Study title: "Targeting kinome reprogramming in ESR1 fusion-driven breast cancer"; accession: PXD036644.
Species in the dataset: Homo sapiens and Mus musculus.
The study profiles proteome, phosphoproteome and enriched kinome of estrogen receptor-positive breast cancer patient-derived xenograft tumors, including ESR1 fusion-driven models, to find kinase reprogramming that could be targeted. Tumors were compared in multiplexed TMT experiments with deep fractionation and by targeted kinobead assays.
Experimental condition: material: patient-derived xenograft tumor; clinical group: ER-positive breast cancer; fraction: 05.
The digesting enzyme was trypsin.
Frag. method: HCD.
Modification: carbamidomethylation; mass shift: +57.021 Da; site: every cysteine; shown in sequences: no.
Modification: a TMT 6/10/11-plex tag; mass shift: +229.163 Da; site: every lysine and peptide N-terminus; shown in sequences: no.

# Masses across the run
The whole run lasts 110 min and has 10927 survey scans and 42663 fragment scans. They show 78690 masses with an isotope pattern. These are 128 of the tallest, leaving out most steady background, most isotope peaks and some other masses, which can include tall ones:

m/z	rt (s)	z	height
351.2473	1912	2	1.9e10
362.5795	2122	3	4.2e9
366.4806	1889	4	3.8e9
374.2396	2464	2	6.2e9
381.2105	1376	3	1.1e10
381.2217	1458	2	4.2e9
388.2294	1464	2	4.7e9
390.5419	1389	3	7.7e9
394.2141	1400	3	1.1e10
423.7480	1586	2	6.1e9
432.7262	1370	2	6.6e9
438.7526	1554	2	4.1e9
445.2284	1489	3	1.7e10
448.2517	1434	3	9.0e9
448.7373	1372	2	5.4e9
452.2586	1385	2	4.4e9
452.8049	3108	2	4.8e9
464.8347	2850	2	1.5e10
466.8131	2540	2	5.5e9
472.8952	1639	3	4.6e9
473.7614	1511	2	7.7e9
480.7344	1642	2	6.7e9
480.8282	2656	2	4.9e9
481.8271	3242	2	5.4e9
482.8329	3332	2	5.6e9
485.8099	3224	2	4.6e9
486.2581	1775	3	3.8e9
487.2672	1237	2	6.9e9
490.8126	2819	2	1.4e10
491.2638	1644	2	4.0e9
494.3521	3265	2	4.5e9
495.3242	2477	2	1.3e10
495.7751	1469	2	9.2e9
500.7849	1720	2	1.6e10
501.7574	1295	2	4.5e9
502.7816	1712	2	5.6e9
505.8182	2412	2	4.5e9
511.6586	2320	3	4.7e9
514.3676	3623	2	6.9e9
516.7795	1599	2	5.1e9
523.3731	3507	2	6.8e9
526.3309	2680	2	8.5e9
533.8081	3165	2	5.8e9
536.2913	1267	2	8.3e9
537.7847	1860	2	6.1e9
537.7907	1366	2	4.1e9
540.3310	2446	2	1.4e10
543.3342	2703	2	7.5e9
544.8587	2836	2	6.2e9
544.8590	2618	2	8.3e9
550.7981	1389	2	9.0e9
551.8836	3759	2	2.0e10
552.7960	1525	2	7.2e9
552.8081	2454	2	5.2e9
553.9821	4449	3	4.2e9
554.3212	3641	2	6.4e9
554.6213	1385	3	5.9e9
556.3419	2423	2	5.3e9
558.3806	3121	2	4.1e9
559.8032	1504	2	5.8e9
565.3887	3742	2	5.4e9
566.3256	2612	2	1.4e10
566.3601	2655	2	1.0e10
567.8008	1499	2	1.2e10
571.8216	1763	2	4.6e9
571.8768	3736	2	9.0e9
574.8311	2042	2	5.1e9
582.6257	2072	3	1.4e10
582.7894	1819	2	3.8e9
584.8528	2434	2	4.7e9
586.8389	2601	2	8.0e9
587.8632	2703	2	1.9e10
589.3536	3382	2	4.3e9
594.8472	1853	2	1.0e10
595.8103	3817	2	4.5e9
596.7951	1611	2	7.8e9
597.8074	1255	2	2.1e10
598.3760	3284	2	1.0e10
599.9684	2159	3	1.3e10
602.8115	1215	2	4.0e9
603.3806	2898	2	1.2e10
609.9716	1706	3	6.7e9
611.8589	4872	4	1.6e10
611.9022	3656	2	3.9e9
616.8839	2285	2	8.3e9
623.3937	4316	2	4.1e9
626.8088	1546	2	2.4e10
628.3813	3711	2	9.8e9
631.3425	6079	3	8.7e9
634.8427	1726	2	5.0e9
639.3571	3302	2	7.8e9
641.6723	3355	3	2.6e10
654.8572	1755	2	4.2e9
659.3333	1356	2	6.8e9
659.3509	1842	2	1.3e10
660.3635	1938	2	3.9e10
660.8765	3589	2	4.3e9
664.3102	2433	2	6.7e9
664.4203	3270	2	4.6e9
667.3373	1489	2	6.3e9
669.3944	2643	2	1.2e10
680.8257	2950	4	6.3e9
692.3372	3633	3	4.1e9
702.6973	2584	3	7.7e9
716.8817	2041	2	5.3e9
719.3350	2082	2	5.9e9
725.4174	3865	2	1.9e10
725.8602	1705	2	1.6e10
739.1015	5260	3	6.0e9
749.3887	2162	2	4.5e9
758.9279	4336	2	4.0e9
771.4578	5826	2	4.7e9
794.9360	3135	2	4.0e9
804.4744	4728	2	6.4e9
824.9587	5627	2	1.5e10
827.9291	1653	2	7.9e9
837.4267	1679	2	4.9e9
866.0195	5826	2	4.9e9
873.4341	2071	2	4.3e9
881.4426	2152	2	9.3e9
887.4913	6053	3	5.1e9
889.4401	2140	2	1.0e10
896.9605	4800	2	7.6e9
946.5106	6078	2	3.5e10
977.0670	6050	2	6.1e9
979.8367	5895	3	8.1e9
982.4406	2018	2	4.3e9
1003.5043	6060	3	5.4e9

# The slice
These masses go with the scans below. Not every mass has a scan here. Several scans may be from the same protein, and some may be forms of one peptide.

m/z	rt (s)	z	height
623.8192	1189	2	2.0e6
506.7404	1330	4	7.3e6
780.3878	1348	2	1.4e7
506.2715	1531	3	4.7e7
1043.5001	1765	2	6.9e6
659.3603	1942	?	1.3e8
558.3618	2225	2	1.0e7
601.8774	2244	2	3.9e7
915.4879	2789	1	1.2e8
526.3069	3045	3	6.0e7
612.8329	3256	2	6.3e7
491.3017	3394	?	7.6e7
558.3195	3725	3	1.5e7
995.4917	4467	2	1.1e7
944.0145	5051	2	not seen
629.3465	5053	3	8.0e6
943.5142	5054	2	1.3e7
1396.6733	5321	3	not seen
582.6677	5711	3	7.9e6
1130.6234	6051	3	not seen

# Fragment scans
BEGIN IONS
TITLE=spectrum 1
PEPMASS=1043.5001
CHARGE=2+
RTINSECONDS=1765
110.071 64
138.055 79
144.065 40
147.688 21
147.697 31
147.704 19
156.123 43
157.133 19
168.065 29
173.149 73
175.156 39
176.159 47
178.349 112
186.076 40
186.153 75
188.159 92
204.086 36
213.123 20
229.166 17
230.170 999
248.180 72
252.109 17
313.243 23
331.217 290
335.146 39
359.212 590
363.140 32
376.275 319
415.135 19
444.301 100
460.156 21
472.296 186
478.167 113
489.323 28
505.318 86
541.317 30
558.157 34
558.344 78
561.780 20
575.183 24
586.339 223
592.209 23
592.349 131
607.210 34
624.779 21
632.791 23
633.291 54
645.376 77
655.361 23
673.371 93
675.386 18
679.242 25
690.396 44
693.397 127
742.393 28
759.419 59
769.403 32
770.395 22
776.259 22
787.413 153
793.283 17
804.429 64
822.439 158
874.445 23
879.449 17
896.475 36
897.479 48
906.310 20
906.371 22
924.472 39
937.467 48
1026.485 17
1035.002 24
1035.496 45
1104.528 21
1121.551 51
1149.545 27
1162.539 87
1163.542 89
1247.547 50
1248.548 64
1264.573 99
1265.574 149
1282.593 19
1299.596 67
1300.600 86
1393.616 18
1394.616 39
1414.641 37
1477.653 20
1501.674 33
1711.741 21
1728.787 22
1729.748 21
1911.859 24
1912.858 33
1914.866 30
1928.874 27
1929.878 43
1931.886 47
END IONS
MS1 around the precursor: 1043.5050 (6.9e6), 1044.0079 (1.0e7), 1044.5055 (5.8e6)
Candidates:
1. ELNSNHD[-18.0106]GADETSEK, 85%
Marked peaks: 376.275 is y(1), 505.318 is y(2), 592.349 is y(3), 693.397 is y(4), 822.439 is y(5), 937.467 is y(6), 1162.539 is y(9), 1299.596 is y(10), 359.212 is b(1), 472.296 is b(2), 586.339 is b(3), 673.371 is b(4), 787.413 is b(5), 924.472 is b(6), 1149.545 is b(9), 1264.573 is b(10), 632.791 is b(10)^2+, 1393.616 is b(11), 675.386 is y(4)-18, 804.429 is y(5)-18, 655.361 is b(4)-18, 769.403 is b(5)-18, 1247.547 is b(10)-17, 331.217 is a(1), 444.301 is a(2), 558.344 is a(3), 645.376 is a(4), 759.419 is a(5), 896.475 is a(6), 1121.551 is a(9), 1035.002 is prec-17^2+, 252.109 is NH internal, 363.140 is HD[-18.0106]GA internal, 110.071 is immonium H, 230.170 is whole tag, 1035.496 is prec-17^2+ iso1, 1163.542 is y(9) iso1, 1248.548 is b(10)-17 iso1, 1265.574 is b(10) iso1, 1300.600 is y(10) iso1

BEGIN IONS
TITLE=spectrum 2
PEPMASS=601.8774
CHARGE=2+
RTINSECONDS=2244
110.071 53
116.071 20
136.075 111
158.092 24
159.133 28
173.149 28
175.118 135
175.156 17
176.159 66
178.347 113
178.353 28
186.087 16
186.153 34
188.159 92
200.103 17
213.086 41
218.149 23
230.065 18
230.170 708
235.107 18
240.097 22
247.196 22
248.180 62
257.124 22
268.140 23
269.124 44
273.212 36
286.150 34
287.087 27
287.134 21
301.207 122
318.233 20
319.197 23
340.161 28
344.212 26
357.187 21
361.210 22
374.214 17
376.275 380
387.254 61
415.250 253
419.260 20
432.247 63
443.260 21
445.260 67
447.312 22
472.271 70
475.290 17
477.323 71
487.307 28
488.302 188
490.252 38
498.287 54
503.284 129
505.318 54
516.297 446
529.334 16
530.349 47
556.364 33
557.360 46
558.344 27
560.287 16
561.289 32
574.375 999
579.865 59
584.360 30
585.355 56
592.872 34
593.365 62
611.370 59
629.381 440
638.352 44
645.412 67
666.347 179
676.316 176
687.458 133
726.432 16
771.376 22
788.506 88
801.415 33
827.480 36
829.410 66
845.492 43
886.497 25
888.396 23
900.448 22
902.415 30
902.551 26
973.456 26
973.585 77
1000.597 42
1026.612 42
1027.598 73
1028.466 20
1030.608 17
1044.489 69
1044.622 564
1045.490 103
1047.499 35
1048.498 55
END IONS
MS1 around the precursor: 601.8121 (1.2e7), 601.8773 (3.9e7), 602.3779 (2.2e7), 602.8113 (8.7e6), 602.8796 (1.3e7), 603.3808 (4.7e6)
Candidates:
1. NATIPTK, 99%
Marked peaks: 376.275 is y(1), 477.323 is y(2), 574.375 is y(3), 687.458 is y(4), 788.506 is y(5), 344.212 is b(1), 415.250 is b(2), 516.297 is b(3), 629.381 is b(4), 726.432 is b(5), 827.480 is b(6), 556.364 is y(3)-18, 498.287 is b(3)-18, 611.370 is b(4)-18, 387.254 is a(2), 488.302 is a(3), 592.872 is prec-18^2+, 593.365 is prec-17^2+, 230.170 is whole tag

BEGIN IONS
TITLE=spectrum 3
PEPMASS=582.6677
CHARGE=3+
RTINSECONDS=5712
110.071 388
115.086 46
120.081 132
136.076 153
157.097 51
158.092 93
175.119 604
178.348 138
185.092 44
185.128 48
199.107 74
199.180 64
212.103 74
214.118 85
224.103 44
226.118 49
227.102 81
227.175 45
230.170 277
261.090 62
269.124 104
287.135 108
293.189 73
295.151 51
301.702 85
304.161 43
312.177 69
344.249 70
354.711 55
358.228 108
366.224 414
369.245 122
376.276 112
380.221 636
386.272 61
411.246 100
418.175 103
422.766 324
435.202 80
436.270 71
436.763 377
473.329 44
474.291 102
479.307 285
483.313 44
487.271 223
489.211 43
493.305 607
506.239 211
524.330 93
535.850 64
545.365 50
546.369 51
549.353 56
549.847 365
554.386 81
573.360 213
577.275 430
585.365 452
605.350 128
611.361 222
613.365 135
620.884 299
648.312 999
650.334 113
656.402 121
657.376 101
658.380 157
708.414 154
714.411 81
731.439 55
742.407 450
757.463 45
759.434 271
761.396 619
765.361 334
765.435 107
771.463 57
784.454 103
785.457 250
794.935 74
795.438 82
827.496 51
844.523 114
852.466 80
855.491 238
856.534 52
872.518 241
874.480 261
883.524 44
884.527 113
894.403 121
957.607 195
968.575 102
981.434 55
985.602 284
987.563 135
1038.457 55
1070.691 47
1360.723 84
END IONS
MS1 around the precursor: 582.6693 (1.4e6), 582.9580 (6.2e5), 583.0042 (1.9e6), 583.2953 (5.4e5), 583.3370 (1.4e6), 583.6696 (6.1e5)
Candidates:
1. RPFELLIAAAMER, 99%
Marked peaks: 175.119 is y(1), 304.161 is y(2), 435.202 is y(3), 506.239 is y(4), 577.275 is y(5), 648.312 is y(6), 761.396 is y(7), 874.480 is y(8), 987.563 is y(9), 1360.723 is y(12), 386.272 is b(1), 759.434 is b(4), 380.221 is b(4)^2+, 872.518 is b(5), 436.763 is b(5)^2+, 985.602 is b(6), 493.305 is b(6)^2+, 549.847 is b(7)^2+, 585.365 is b(8)^2+, 620.884 is b(9)^2+, 656.402 is b(10)^2+, 158.092 is y(1)-17, 287.135 is y(2)-17, 418.175 is y(3)-17, 489.211 is y(4)-17, 613.365 is b(3)-17, 742.407 is b(4)-17, 855.491 is b(5)-17, 968.575 is b(6)-17, 731.439 is a(4), 844.523 is a(5), 957.607 is a(6), 185.128 is IA internal, 199.180 is LL-28 internal, 214.118 is AAA internal, 227.175 is LL internal, 261.090 is ME internal, 120.081 is immonium F, 230.170 is whole tag

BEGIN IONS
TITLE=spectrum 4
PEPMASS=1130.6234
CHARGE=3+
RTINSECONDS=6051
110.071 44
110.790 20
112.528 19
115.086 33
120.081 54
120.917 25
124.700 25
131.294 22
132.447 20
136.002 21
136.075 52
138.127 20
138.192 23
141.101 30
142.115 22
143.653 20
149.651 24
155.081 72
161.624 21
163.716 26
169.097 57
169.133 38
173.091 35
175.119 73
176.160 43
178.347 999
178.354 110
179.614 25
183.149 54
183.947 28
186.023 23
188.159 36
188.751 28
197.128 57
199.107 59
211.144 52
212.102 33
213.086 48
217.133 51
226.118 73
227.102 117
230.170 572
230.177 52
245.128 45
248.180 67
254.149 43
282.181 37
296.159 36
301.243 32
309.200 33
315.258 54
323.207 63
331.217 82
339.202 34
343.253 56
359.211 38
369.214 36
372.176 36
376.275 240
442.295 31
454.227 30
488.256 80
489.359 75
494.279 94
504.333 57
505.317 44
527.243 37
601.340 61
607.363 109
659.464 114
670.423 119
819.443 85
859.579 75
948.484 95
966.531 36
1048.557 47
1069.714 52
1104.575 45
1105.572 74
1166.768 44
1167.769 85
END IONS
Candidates:
1. TYLPDEVGPPTPFPEPGAEPPLTVGLLK, 90%
Marked peaks: 376.275 is y(1), 489.359 is y(2), 659.464 is y(4), 859.579 is y(6), 1069.714 is y(8), 1166.768 is y(9), 331.217 is b(1), 494.279 is b(2), 607.363 is b(3), 819.443 is b(5), 948.484 is b(6), 1104.575 is b(8), 226.118 is PGA internal, 254.149 is VGP internal, 296.159 is PPT internal, 120.081 is immonium F, 136.075 is immonium Y, 230.170 is whole tag

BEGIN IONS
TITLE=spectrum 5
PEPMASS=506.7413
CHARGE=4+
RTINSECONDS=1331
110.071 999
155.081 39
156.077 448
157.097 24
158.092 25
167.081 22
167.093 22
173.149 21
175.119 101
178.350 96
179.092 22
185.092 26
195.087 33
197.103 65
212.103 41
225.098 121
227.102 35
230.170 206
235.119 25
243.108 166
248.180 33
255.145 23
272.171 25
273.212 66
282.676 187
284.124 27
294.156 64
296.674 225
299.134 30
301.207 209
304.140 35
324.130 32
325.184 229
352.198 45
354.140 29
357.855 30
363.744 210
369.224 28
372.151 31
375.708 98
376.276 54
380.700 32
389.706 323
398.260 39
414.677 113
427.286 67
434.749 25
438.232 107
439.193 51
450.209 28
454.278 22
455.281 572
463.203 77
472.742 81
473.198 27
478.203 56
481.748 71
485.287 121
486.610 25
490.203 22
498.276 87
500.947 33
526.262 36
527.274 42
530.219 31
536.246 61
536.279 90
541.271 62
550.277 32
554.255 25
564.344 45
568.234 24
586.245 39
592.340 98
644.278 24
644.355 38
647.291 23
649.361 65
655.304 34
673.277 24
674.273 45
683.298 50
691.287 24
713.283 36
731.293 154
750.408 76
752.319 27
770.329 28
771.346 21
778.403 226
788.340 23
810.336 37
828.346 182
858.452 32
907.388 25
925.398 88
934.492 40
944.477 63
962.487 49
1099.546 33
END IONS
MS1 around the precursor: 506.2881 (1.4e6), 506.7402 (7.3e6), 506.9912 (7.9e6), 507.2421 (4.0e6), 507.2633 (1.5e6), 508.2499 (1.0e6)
Candidates:
1. APGHGEPSHPPGGSGTESH, 99%
Marked peaks: 156.077 is y(1), 243.108 is y(2), 372.151 is y(3), 473.198 is y(4), 530.219 is y(5), 674.273 is y(7), 731.293 is y(8), 828.346 is y(9), 414.677 is y(9)^2+, 925.398 is y(10), 463.203 is y(10)^2+, 478.203 is y(15)^3+, 301.207 is b(1), 398.260 is b(2), 455.281 is b(3), 592.340 is b(4), 296.674 is b(4)^2+, 649.361 is b(5), 325.184 is b(5)^2+, 778.403 is b(6), 389.706 is b(6)^2+, 438.232 is b(7)^2+, 962.487 is b(8), 481.748 is b(8)^2+, 1099.546 is b(9), 550.277 is b(9)^2+, 225.098 is y(2)-18, 354.140 is y(3)-18, 713.283 is y(8)-18, 810.336 is y(9)-18, 907.388 is y(10)-18, 380.700 is b(6)-18^2+, 944.477 is b(8)-18, 472.742 is b(8)-18^2+, 541.271 is b(9)-18^2+, 273.212 is a(1), 427.286 is a(3), 564.344 is a(4), 750.408 is a(6), 934.492 is a(8), 155.081 is PG internal, 157.097 is PS-28 internal, 167.081 is PS-18 internal, 167.093 is GH-28 internal, 185.092 is PS internal, 195.087 is GH internal, 212.103 is PGG internal, 227.102 is EP internal, 235.119 is HP internal, 284.124 is GEP internal, 299.134 is PGGS internal, 324.130 is HGE internal, 110.071 is immonium H, 230.170 is whole tag

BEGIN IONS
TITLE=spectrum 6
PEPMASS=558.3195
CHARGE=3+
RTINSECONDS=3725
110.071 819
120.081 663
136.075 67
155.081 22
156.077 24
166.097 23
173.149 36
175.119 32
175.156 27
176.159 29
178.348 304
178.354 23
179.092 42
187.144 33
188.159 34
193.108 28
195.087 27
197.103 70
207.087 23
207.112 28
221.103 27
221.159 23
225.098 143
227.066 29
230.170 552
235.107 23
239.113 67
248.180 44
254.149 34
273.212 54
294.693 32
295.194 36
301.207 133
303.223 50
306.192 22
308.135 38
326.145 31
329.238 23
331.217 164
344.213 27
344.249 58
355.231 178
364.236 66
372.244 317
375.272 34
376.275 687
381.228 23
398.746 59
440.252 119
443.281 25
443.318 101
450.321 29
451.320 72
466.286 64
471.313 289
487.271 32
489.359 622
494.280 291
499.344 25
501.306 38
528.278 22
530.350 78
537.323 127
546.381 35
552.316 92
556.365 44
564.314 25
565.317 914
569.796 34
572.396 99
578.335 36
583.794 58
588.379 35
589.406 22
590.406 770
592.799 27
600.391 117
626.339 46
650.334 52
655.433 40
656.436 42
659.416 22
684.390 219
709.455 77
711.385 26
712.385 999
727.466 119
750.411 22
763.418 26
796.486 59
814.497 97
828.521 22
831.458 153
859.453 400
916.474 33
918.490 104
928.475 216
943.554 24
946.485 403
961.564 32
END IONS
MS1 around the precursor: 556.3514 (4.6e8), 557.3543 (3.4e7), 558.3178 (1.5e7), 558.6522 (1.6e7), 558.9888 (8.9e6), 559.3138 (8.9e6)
Candidates:
1. TYAFFSHTIK, 99%
Marked peaks: 376.275 is y(1), 489.359 is y(2), 590.406 is y(3), 727.466 is y(4), 364.236 is y(4)^2+, 814.497 is y(5), 961.564 is y(6), 331.217 is b(1), 494.280 is b(2), 565.317 is b(3), 712.385 is b(4), 859.453 is b(5), 946.485 is b(6), 592.799 is b(8)^2+, 572.396 is y(3)-18, 709.455 is y(4)-18, 355.231 is y(4)-18^2+, 796.486 is y(5)-18, 398.746 is y(5)-18^2+, 943.554 is y(6)-18, 928.475 is b(6)-18, 583.794 is b(8)-18^2+, 303.223 is a(1), 466.286 is a(2), 537.323 is a(3), 684.390 is a(4), 831.458 is a(5), 918.490 is a(6), 552.316 is prec-18^3+, 197.103 is SH-28 internal, 207.087 is SH-18 internal, 207.112 is YA-28 internal, 221.103 is HT-18 internal, 225.098 is SH internal, 235.107 is YA internal, 239.113 is HT internal, 308.135 is SHT-18 internal, 326.145 is SHT internal, 110.071 is immonium H, 120.081 is immonium F, 136.075 is immonium Y, 230.170 is whole tag

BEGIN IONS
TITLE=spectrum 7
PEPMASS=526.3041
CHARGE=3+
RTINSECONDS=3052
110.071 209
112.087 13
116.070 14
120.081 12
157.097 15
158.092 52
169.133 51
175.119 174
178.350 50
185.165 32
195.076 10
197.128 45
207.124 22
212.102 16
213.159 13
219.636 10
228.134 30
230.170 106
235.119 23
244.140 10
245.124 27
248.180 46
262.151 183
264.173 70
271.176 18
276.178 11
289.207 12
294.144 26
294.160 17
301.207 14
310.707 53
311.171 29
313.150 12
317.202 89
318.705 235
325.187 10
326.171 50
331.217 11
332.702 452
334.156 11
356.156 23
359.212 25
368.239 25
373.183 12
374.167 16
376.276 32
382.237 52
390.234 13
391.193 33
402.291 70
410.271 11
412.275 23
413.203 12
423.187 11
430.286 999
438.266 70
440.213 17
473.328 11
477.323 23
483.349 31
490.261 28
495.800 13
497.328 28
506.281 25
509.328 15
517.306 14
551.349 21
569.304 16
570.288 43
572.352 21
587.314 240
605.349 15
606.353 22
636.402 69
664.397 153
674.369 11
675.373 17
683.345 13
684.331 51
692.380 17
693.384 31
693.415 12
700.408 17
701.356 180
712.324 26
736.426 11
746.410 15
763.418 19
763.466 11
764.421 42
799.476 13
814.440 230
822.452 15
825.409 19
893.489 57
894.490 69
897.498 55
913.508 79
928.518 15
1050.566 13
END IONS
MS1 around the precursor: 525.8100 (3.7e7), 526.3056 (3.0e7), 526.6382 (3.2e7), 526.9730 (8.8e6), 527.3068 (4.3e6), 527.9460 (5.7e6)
Candidates:
1. SLPHVINPVESR, 99%
Marked peaks: 175.119 is y(1), 262.151 is y(2), 391.193 is y(3), 490.261 is y(4), 587.314 is y(5), 294.160 is y(5)^2+, 701.356 is y(6), 814.440 is y(7), 913.508 is y(8), 1050.566 is y(9), 317.202 is b(1), 430.286 is b(2), 664.397 is b(4), 332.702 is b(4)^2+, 763.466 is b(5), 382.237 is b(5)^2+, 495.800 is b(7)^2+, 158.092 is y(1)-17, 244.140 is y(2)-18, 245.124 is y(2)-17, 373.183 is y(3)-18, 374.167 is y(3)-17, 569.304 is y(5)-18, 570.288 is y(5)-17, 683.345 is y(6)-18, 684.331 is y(6)-17, 412.275 is b(2)-18, 509.328 is b(3)-18, 693.384 is b(11)-17^2+, 289.207 is a(1), 402.291 is a(2), 636.402 is a(4), 169.133 is PV-28 internal, 185.165 is VI-28 internal, 197.128 is PV internal, 207.124 is PH-28 internal, 212.102 is NP internal, 213.159 is VI internal, 228.134 is IN internal, 235.119 is PH internal, 311.171 is NPV internal, 325.187 is INP internal, 326.171 is PVE internal, 413.203 is PVES internal, 440.213 is NPVE internal, 110.071 is immonium H, 112.087 is immonium R-17, 230.170 is whole tag

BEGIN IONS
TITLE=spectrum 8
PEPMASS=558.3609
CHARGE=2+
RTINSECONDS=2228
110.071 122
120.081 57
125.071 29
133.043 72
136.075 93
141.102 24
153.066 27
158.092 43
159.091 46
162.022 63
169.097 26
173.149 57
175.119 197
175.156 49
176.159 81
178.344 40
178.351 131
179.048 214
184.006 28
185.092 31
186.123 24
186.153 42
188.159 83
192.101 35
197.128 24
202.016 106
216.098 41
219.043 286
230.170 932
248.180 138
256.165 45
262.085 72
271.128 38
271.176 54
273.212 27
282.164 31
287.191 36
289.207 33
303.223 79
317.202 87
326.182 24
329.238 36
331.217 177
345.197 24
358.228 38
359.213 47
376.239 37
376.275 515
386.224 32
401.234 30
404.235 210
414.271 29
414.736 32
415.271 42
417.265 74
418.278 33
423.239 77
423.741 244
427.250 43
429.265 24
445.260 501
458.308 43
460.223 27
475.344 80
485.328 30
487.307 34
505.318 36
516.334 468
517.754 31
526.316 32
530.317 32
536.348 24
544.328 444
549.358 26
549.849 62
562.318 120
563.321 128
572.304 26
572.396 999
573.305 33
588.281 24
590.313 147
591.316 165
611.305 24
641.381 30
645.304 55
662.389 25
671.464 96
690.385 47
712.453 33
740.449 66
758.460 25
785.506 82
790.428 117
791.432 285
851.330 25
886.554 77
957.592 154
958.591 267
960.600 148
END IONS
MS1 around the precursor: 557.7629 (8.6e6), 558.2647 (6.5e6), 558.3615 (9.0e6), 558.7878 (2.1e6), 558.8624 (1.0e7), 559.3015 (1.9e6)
Candidates:
1. GSLGPVK, 55%
Marked peaks: 376.275 is y(1), 475.344 is y(2), 572.396 is y(3), 415.271 is y(6)^2+, 287.191 is b(1), 487.307 is b(3), 544.328 is b(4), 641.381 is b(5), 740.449 is b(6), 526.316 is b(4)-18, 516.334 is a(4), 712.453 is a(6), 549.358 is prec-18^2+, 549.849 is prec-17^2+, 230.170 is whole tag

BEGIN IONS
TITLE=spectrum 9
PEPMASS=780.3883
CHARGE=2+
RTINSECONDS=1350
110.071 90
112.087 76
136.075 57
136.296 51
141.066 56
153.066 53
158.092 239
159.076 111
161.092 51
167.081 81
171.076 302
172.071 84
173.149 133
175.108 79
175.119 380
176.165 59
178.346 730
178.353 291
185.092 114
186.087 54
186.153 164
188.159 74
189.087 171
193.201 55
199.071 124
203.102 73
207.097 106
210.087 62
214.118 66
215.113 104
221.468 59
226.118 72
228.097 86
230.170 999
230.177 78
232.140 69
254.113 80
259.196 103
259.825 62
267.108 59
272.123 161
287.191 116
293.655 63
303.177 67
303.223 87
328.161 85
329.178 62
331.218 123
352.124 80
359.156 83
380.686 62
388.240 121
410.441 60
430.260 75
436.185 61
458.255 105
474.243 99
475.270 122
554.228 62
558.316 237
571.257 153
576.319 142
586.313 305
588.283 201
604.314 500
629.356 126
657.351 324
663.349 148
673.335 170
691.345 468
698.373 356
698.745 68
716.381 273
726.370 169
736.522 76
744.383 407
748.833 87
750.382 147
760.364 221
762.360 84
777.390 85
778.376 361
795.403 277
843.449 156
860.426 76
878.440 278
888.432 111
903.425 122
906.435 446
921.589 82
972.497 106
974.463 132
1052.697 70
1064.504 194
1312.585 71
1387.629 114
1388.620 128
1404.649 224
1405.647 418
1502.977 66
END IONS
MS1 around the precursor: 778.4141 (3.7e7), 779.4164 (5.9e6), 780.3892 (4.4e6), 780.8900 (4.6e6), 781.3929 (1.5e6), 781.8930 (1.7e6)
Candidates:
1. GGNQASVENGNAGR, 99%
Marked peaks: 175.119 is y(1), 232.140 is y(2), 303.177 is y(3), 474.243 is y(5), 588.283 is y(6), 903.425 is y(9), 974.463 is y(10), 287.191 is b(1), 458.255 is b(3), 586.313 is b(4), 657.351 is b(5), 744.383 is b(6), 843.449 is b(7), 972.497 is b(8), 158.092 is y(1)-17, 215.113 is y(2)-17, 571.257 is y(6)-17, 726.370 is b(6)-18, 259.196 is a(1), 430.260 is a(3), 558.316 is a(4), 629.356 is a(5), 112.087 is immonium R-17, 230.170 is whole tag

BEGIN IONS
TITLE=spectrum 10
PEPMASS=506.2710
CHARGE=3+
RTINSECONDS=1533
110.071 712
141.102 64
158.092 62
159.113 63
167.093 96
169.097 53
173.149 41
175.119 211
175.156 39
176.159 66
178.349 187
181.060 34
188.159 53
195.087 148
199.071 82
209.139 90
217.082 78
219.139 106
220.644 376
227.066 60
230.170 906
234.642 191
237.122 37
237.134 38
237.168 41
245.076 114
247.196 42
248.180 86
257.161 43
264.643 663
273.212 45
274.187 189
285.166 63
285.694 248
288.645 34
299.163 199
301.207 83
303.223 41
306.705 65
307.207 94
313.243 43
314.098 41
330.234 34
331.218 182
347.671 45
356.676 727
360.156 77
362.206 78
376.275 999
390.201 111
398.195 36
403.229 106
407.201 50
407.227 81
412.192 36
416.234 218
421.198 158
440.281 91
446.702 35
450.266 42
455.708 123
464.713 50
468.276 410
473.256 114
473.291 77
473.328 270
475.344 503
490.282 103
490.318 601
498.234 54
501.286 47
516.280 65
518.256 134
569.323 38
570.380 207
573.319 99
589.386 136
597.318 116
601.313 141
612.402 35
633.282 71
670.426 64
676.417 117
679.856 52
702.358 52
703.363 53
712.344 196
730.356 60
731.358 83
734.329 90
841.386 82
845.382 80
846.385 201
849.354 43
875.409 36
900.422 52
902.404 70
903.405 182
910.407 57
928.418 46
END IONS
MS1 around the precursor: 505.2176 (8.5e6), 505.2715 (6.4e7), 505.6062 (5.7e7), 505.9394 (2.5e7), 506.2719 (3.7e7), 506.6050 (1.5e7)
Candidates:
1. THEDESVNK, 99%
Marked peaks: 376.275 is y(1), 490.318 is y(2), 589.386 is y(3), 676.417 is y(4), 403.229 is y(5)^2+, 331.218 is b(1), 468.276 is b(2), 234.642 is b(2)^2+, 597.318 is b(3), 299.163 is b(3)^2+, 712.344 is b(4), 356.676 is b(4)^2+, 841.386 is b(5), 421.198 is b(5)^2+, 928.418 is b(6), 464.713 is b(6)^2+, 473.291 is y(2)-17, 450.266 is b(2)-18, 347.671 is b(4)-18^2+, 412.192 is b(5)-18^2+, 910.407 is b(6)-18, 455.708 is b(6)-18^2+, 303.223 is a(1), 440.281 is a(2), 569.323 is a(3), 900.422 is a(6), 110.071 is immonium H, 230.170 is whole tag

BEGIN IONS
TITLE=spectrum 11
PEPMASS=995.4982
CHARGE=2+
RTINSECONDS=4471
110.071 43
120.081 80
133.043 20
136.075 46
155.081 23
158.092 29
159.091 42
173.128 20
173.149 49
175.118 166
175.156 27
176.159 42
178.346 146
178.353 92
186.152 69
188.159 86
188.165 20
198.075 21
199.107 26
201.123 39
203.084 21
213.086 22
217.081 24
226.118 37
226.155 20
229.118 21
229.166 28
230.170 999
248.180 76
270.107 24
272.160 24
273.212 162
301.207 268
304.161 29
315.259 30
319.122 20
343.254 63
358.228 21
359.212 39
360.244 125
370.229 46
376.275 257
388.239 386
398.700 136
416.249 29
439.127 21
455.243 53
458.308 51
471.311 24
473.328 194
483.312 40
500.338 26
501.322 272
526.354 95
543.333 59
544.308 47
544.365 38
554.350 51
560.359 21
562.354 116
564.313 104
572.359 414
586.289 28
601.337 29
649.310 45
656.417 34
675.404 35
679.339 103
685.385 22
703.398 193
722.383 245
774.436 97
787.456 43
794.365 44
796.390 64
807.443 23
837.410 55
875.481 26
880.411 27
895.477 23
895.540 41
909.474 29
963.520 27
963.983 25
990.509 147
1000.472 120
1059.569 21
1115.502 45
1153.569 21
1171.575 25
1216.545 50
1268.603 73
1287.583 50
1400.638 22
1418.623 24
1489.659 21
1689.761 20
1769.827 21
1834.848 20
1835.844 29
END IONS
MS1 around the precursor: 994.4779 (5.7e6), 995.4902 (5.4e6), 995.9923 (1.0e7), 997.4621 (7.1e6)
Candidates:
1. ASIAMATDYDCWK, 99%
Marked peaks: 376.275 is y(1), 562.354 is y(2), 722.383 is y(3), 837.410 is y(4), 1000.472 is y(5), 1115.502 is y(6), 1216.545 is y(7), 1287.583 is y(8), 1418.623 is y(9), 1489.659 is y(10), 1689.761 is y(12), 301.207 is b(1), 388.239 is b(2), 501.322 is b(3), 572.359 is b(4), 703.398 is b(5), 774.436 is b(6), 875.481 is b(7), 990.509 is b(8), 1153.569 is b(9), 1268.603 is b(10), 370.229 is b(2)-18, 483.312 is b(3)-18, 554.350 is b(4)-18, 685.385 is b(5)-18, 273.212 is a(1), 360.244 is a(2), 473.328 is a(3), 544.365 is a(4), 675.404 is a(5), 173.128 is SI-28 internal, 201.123 is SI internal, 203.084 is AM internal, 217.081 is TD internal, 272.160 is SIA internal, 439.127 is YDC internal, 133.043 is immonium C(cam), 136.075 is immonium Y, 159.091 is immonium W, 230.170 is whole tag

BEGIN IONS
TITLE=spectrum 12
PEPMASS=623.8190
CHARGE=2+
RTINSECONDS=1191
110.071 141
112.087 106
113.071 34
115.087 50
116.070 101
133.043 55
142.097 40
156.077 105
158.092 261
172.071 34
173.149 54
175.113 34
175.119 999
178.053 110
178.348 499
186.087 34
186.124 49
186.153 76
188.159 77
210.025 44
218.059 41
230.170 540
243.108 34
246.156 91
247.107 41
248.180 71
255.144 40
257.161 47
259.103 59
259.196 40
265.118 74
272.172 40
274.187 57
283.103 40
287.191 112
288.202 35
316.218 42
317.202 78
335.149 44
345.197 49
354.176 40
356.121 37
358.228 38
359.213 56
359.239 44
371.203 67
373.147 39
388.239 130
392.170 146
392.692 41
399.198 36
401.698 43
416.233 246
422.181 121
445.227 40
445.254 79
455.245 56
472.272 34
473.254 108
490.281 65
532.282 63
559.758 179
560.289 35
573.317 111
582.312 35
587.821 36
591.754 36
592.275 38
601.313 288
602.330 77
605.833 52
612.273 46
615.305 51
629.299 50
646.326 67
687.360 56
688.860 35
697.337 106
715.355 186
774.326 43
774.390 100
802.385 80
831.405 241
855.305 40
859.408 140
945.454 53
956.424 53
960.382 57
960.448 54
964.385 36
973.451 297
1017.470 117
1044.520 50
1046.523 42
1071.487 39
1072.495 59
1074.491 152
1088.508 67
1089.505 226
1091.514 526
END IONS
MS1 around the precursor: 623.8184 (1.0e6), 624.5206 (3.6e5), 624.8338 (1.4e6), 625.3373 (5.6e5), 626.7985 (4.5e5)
Candidates:
1. GEGQNSGNVR, 99%
Marked peaks: 175.119 is y(1), 274.187 is y(2), 445.254 is y(4), 532.282 is y(5), 646.326 is y(6), 774.390 is y(7), 831.405 is y(8), 960.448 is y(9), 287.191 is b(1), 416.233 is b(2), 473.254 is b(3), 601.313 is b(4), 715.355 is b(5), 802.385 is b(6), 859.408 is b(7), 973.451 is b(8), 158.092 is y(1)-17, 257.161 is y(2)-17, 371.203 is y(3)-17, 629.299 is y(6)-17, 455.245 is b(3)-18, 956.424 is b(8)-17, 259.196 is a(1), 388.239 is a(2), 573.317 is a(4), 687.360 is a(5), 945.454 is a(8), 615.305 is prec-17^2+, 259.103 is NSG internal, 373.147 is NSGN internal, 112.087 is immonium R-17, 230.170 is whole tag

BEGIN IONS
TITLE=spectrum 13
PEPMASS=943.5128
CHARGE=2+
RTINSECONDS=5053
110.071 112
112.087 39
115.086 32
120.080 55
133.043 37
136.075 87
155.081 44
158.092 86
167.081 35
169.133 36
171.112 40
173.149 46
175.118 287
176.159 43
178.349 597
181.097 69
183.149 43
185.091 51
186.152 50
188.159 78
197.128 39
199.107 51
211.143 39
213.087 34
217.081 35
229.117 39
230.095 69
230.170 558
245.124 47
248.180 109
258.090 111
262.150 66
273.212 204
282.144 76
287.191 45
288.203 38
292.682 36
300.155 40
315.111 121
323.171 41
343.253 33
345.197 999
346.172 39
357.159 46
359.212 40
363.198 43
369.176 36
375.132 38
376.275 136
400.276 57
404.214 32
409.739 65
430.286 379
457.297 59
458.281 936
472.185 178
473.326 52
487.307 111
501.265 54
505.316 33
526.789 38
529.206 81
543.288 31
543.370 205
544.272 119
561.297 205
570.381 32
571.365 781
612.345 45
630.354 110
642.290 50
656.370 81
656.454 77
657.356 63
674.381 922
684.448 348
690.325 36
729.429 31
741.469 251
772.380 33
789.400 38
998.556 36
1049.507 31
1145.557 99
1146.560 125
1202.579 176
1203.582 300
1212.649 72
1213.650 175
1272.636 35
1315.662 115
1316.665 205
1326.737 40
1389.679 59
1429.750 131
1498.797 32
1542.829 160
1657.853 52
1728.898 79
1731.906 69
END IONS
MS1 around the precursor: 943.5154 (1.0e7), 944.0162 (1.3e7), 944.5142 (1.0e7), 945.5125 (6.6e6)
Candidates:
1. DLLLGPCVDLPTTSR, 99%
Marked peaks: 175.118 is y(1), 262.150 is y(2), 363.198 is y(3), 561.297 is y(5), 674.381 is y(6), 789.400 is y(7), 1145.557 is y(10), 1202.579 is y(11), 1315.662 is y(12), 345.197 is b(1), 458.281 is b(2), 571.365 is b(3), 684.448 is b(4), 741.469 is b(5), 998.556 is b(7), 1212.649 is b(9), 158.092 is y(1)-17, 245.124 is y(2)-17, 346.172 is y(3)-17, 543.288 is y(5)-18, 544.272 is y(5)-17, 656.370 is y(6)-18, 657.356 is y(6)-17, 772.380 is y(7)-17, 430.286 is a(2), 543.370 is a(3), 656.454 is a(4), 155.081 is GP internal, 171.112 is LG internal, 181.097 is PT-18 internal, 183.149 is LP-28 internal, 199.107 is PT internal, 211.143 is LP internal, 229.117 is DL internal, 230.095 is PC-28 internal, 258.090 is PC internal, 282.144 is PTT-18 internal, 300.155 is PTT internal, 315.111 is GPC internal, 357.159 is PCV internal, 375.132 is CVD internal, 472.185 is PCVD internal, 112.087 is immonium R-17, 133.043 is immonium C(cam), 230.170 is whole tag, 1146.560 is y(10) iso1

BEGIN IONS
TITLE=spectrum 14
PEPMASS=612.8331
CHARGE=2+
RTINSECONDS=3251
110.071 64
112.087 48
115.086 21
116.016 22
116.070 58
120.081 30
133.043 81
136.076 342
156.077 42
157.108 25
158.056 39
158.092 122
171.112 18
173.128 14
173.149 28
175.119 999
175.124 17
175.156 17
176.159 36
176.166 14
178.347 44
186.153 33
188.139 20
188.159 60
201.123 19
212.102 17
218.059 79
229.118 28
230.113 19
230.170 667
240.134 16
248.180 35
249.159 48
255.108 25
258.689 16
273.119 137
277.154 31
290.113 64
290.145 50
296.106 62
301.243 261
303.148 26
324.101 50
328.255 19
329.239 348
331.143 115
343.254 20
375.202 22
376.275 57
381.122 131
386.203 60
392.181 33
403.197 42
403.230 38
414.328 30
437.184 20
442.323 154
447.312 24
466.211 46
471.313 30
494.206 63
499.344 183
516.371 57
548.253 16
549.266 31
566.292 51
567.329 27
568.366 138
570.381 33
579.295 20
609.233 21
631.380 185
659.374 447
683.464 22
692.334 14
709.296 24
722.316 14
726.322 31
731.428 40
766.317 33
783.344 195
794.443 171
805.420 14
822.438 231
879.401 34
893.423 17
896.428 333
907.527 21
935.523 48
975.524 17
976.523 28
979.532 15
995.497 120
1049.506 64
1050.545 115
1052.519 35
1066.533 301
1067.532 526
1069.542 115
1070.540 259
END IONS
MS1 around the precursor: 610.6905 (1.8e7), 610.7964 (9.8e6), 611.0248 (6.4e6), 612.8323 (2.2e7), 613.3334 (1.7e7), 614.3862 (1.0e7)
Candidates:
1. VIGCYLDR, 99%
Marked peaks: 175.119 is y(1), 290.145 is y(2), 403.230 is y(3), 566.292 is y(4), 726.322 is y(5), 783.344 is y(6), 896.428 is y(7), 329.239 is b(1), 442.323 is b(2), 499.344 is b(3), 659.374 is b(4), 822.438 is b(5), 935.523 is b(6), 1050.545 is b(7), 157.108 is y(1)-18, 158.092 is y(1)-17, 273.119 is y(2)-17, 386.203 is y(3)-17, 549.266 is y(4)-17, 709.296 is y(5)-17, 766.317 is y(6)-17, 879.401 is y(7)-17, 301.243 is a(1), 414.328 is a(2), 631.380 is a(4), 794.443 is a(5), 907.527 is a(6), 171.112 is IG internal, 201.123 is LD-28 internal, 218.059 is GC internal, 229.118 is LD internal, 249.159 is YL-28 internal, 277.154 is YL internal, 296.106 is CY-28 internal, 324.101 is CY internal, 331.143 is IGC internal, 381.122 is GCY internal, 392.181 is YLD internal, 437.184 is CYL internal, 494.206 is IGCY internal, 112.087 is immonium R-17, 133.043 is immonium C(cam), 136.076 is immonium Y, 230.170 is whole tag

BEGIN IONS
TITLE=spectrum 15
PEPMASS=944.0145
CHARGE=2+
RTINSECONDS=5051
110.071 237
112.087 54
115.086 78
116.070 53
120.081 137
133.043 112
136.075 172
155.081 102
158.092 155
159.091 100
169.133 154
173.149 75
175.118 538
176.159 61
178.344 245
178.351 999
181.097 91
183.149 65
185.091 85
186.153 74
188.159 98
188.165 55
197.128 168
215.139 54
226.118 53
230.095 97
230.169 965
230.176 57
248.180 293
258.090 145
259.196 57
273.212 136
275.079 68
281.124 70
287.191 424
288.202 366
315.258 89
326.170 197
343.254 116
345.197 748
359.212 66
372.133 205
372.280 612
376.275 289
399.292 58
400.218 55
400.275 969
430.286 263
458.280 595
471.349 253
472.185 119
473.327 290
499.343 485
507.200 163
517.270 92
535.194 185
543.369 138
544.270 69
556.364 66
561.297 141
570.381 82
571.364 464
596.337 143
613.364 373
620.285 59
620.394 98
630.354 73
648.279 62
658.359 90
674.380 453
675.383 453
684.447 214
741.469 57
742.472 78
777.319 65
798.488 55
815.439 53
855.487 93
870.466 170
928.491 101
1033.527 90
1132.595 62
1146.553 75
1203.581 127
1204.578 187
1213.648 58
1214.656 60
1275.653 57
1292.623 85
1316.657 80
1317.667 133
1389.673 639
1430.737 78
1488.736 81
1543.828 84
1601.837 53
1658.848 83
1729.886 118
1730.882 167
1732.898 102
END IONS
Candidates:
1. DLLLGPCVDLPTTSR via the M+1 peak, 25%
Marked peaks: 175.118 is y(1), 561.297 is y(5), 674.380 is y(6), 345.197 is b(1), 458.280 is b(2), 571.364 is b(3), 684.447 is b(4), 741.469 is b(5), 158.092 is y(1)-17, 544.270 is y(5)-17, 870.466 is y(8)-18, 430.286 is a(2), 543.369 is a(3), 326.170 is DLP internal, 472.185 is PCVD internal, 112.087 is immonium R-17, 133.043 is immonium C(cam), 230.169 is whole tag, 675.383 is y(6) iso1, 742.472 is b(5) iso1

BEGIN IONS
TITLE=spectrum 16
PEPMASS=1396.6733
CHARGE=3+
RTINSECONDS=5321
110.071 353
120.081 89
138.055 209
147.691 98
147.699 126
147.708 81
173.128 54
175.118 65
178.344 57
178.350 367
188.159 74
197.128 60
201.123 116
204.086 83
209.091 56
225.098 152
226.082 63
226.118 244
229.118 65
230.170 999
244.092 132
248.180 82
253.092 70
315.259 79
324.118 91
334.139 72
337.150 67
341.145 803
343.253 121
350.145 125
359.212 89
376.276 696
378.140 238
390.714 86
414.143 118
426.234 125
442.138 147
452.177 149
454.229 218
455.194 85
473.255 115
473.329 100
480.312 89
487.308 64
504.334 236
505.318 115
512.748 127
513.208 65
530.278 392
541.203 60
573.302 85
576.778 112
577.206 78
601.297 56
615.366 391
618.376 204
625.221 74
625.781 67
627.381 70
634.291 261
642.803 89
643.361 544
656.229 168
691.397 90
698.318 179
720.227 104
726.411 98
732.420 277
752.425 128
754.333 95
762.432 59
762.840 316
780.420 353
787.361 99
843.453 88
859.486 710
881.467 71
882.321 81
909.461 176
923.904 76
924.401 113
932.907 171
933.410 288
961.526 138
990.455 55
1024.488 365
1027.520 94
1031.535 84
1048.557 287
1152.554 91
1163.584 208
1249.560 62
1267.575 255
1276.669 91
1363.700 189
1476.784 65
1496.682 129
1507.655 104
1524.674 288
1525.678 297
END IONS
Candidates:
1. ENGIHEDQDQEPQDLFADATVELSLDSTQNNQK via the M+1 peak, 98%
Marked peaks: 376.276 is y(1), 504.334 is y(2), 618.376 is y(3), 732.420 is y(4), 961.526 is y(6), 1048.557 is y(7), 1163.584 is y(8), 1276.669 is y(9), 1363.700 is y(10), 1476.784 is y(11), 359.212 is b(1), 473.255 is b(2), 530.278 is b(3), 643.361 is b(4), 780.420 is b(5), 390.714 is b(5)^2+, 909.461 is b(6), 1024.488 is b(7), 512.748 is b(7)^2+, 1152.554 is b(8), 576.778 is b(8)^2+, 1267.575 is b(9), 634.291 is b(9)^2+, 698.318 is b(10)^2+, 1524.674 is b(11), 762.840 is b(11)^2+, 932.907 is b(14)^2+, 487.308 is y(2)-17, 843.453 is y(5)-17, 1031.535 is y(7)-17, 1249.560 is b(9)-18, 625.781 is b(9)-17^2+, 1507.655 is b(11)-17, 754.333 is b(11)-17^2+, 923.904 is b(14)-18^2+, 924.401 is b(14)-17^2+, 615.366 is a(4), 752.425 is a(5), 881.467 is a(6), 1496.682 is a(11), 173.128 is TV-28 internal, 201.123 is TV internal, 226.118 is PQ internal, 229.118 is DL internal, 244.092 is DQ internal, 334.139 is FAD internal, 341.145 is PQD internal, 454.229 is PQDL internal, 601.297 is PQDLF internal, 110.071 is immonium H, 120.081 is immonium F, 230.170 is whole tag, 933.410 is b(14)^2+ iso1, 1525.678 is b(11) iso1

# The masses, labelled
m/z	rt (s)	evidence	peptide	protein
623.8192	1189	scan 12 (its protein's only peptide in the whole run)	GEGQNSGNVR	LCA5 (rests on one peptide)
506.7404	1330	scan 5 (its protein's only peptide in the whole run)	APGHGEPSHPPGGSGTESH	COBL (rests on one peptide)
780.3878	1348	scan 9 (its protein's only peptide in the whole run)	GGNQASVENGNAGR	SOD3 (rests on one peptide)
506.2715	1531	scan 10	THEDESVNK	PPIP5K1
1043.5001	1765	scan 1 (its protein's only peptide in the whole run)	ELNSNHD[-18.0106]GADETSEK	SET (or a close relative) (rests on one peptide)
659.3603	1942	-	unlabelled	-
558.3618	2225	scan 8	GSLGPVK (uncertain)	-
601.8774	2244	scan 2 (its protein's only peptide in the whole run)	NATIPTK	HSPA6 (rests on one peptide)
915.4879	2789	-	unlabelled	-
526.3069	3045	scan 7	SLPHVINPVESR	PIGS
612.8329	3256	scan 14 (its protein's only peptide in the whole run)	VIGCYLDR	NDUFB1 (rests on one peptide)
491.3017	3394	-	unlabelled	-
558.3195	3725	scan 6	TYAFFSHTIK	AASS
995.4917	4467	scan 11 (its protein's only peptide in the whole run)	ASIAMATDYDCWK	Mtap (rests on one peptide)
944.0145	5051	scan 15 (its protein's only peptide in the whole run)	DLLLGPCVDLPTTSR via the M+1 peak (only a guess)	ARHGEF2, if the peptide is right (rests on one peptide)
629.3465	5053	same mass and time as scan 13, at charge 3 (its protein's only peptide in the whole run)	DLLLGPCVDLPTTSR	ARHGEF2 (rests on one peptide)
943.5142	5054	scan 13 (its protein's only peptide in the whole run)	DLLLGPCVDLPTTSR	ARHGEF2 (rests on one peptide)
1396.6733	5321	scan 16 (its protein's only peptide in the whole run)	ENGIHEDQDQEPQDLFADATVELSLDSTQNNQK via the M+1 peak	Snx1 (rests on one peptide)
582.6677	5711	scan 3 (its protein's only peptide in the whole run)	RPFELLIAAAMER	PHF12 (rests on one peptide)
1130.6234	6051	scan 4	TYLPDEVGPPTPFPEPGAEPPLTVGLLK	HPS6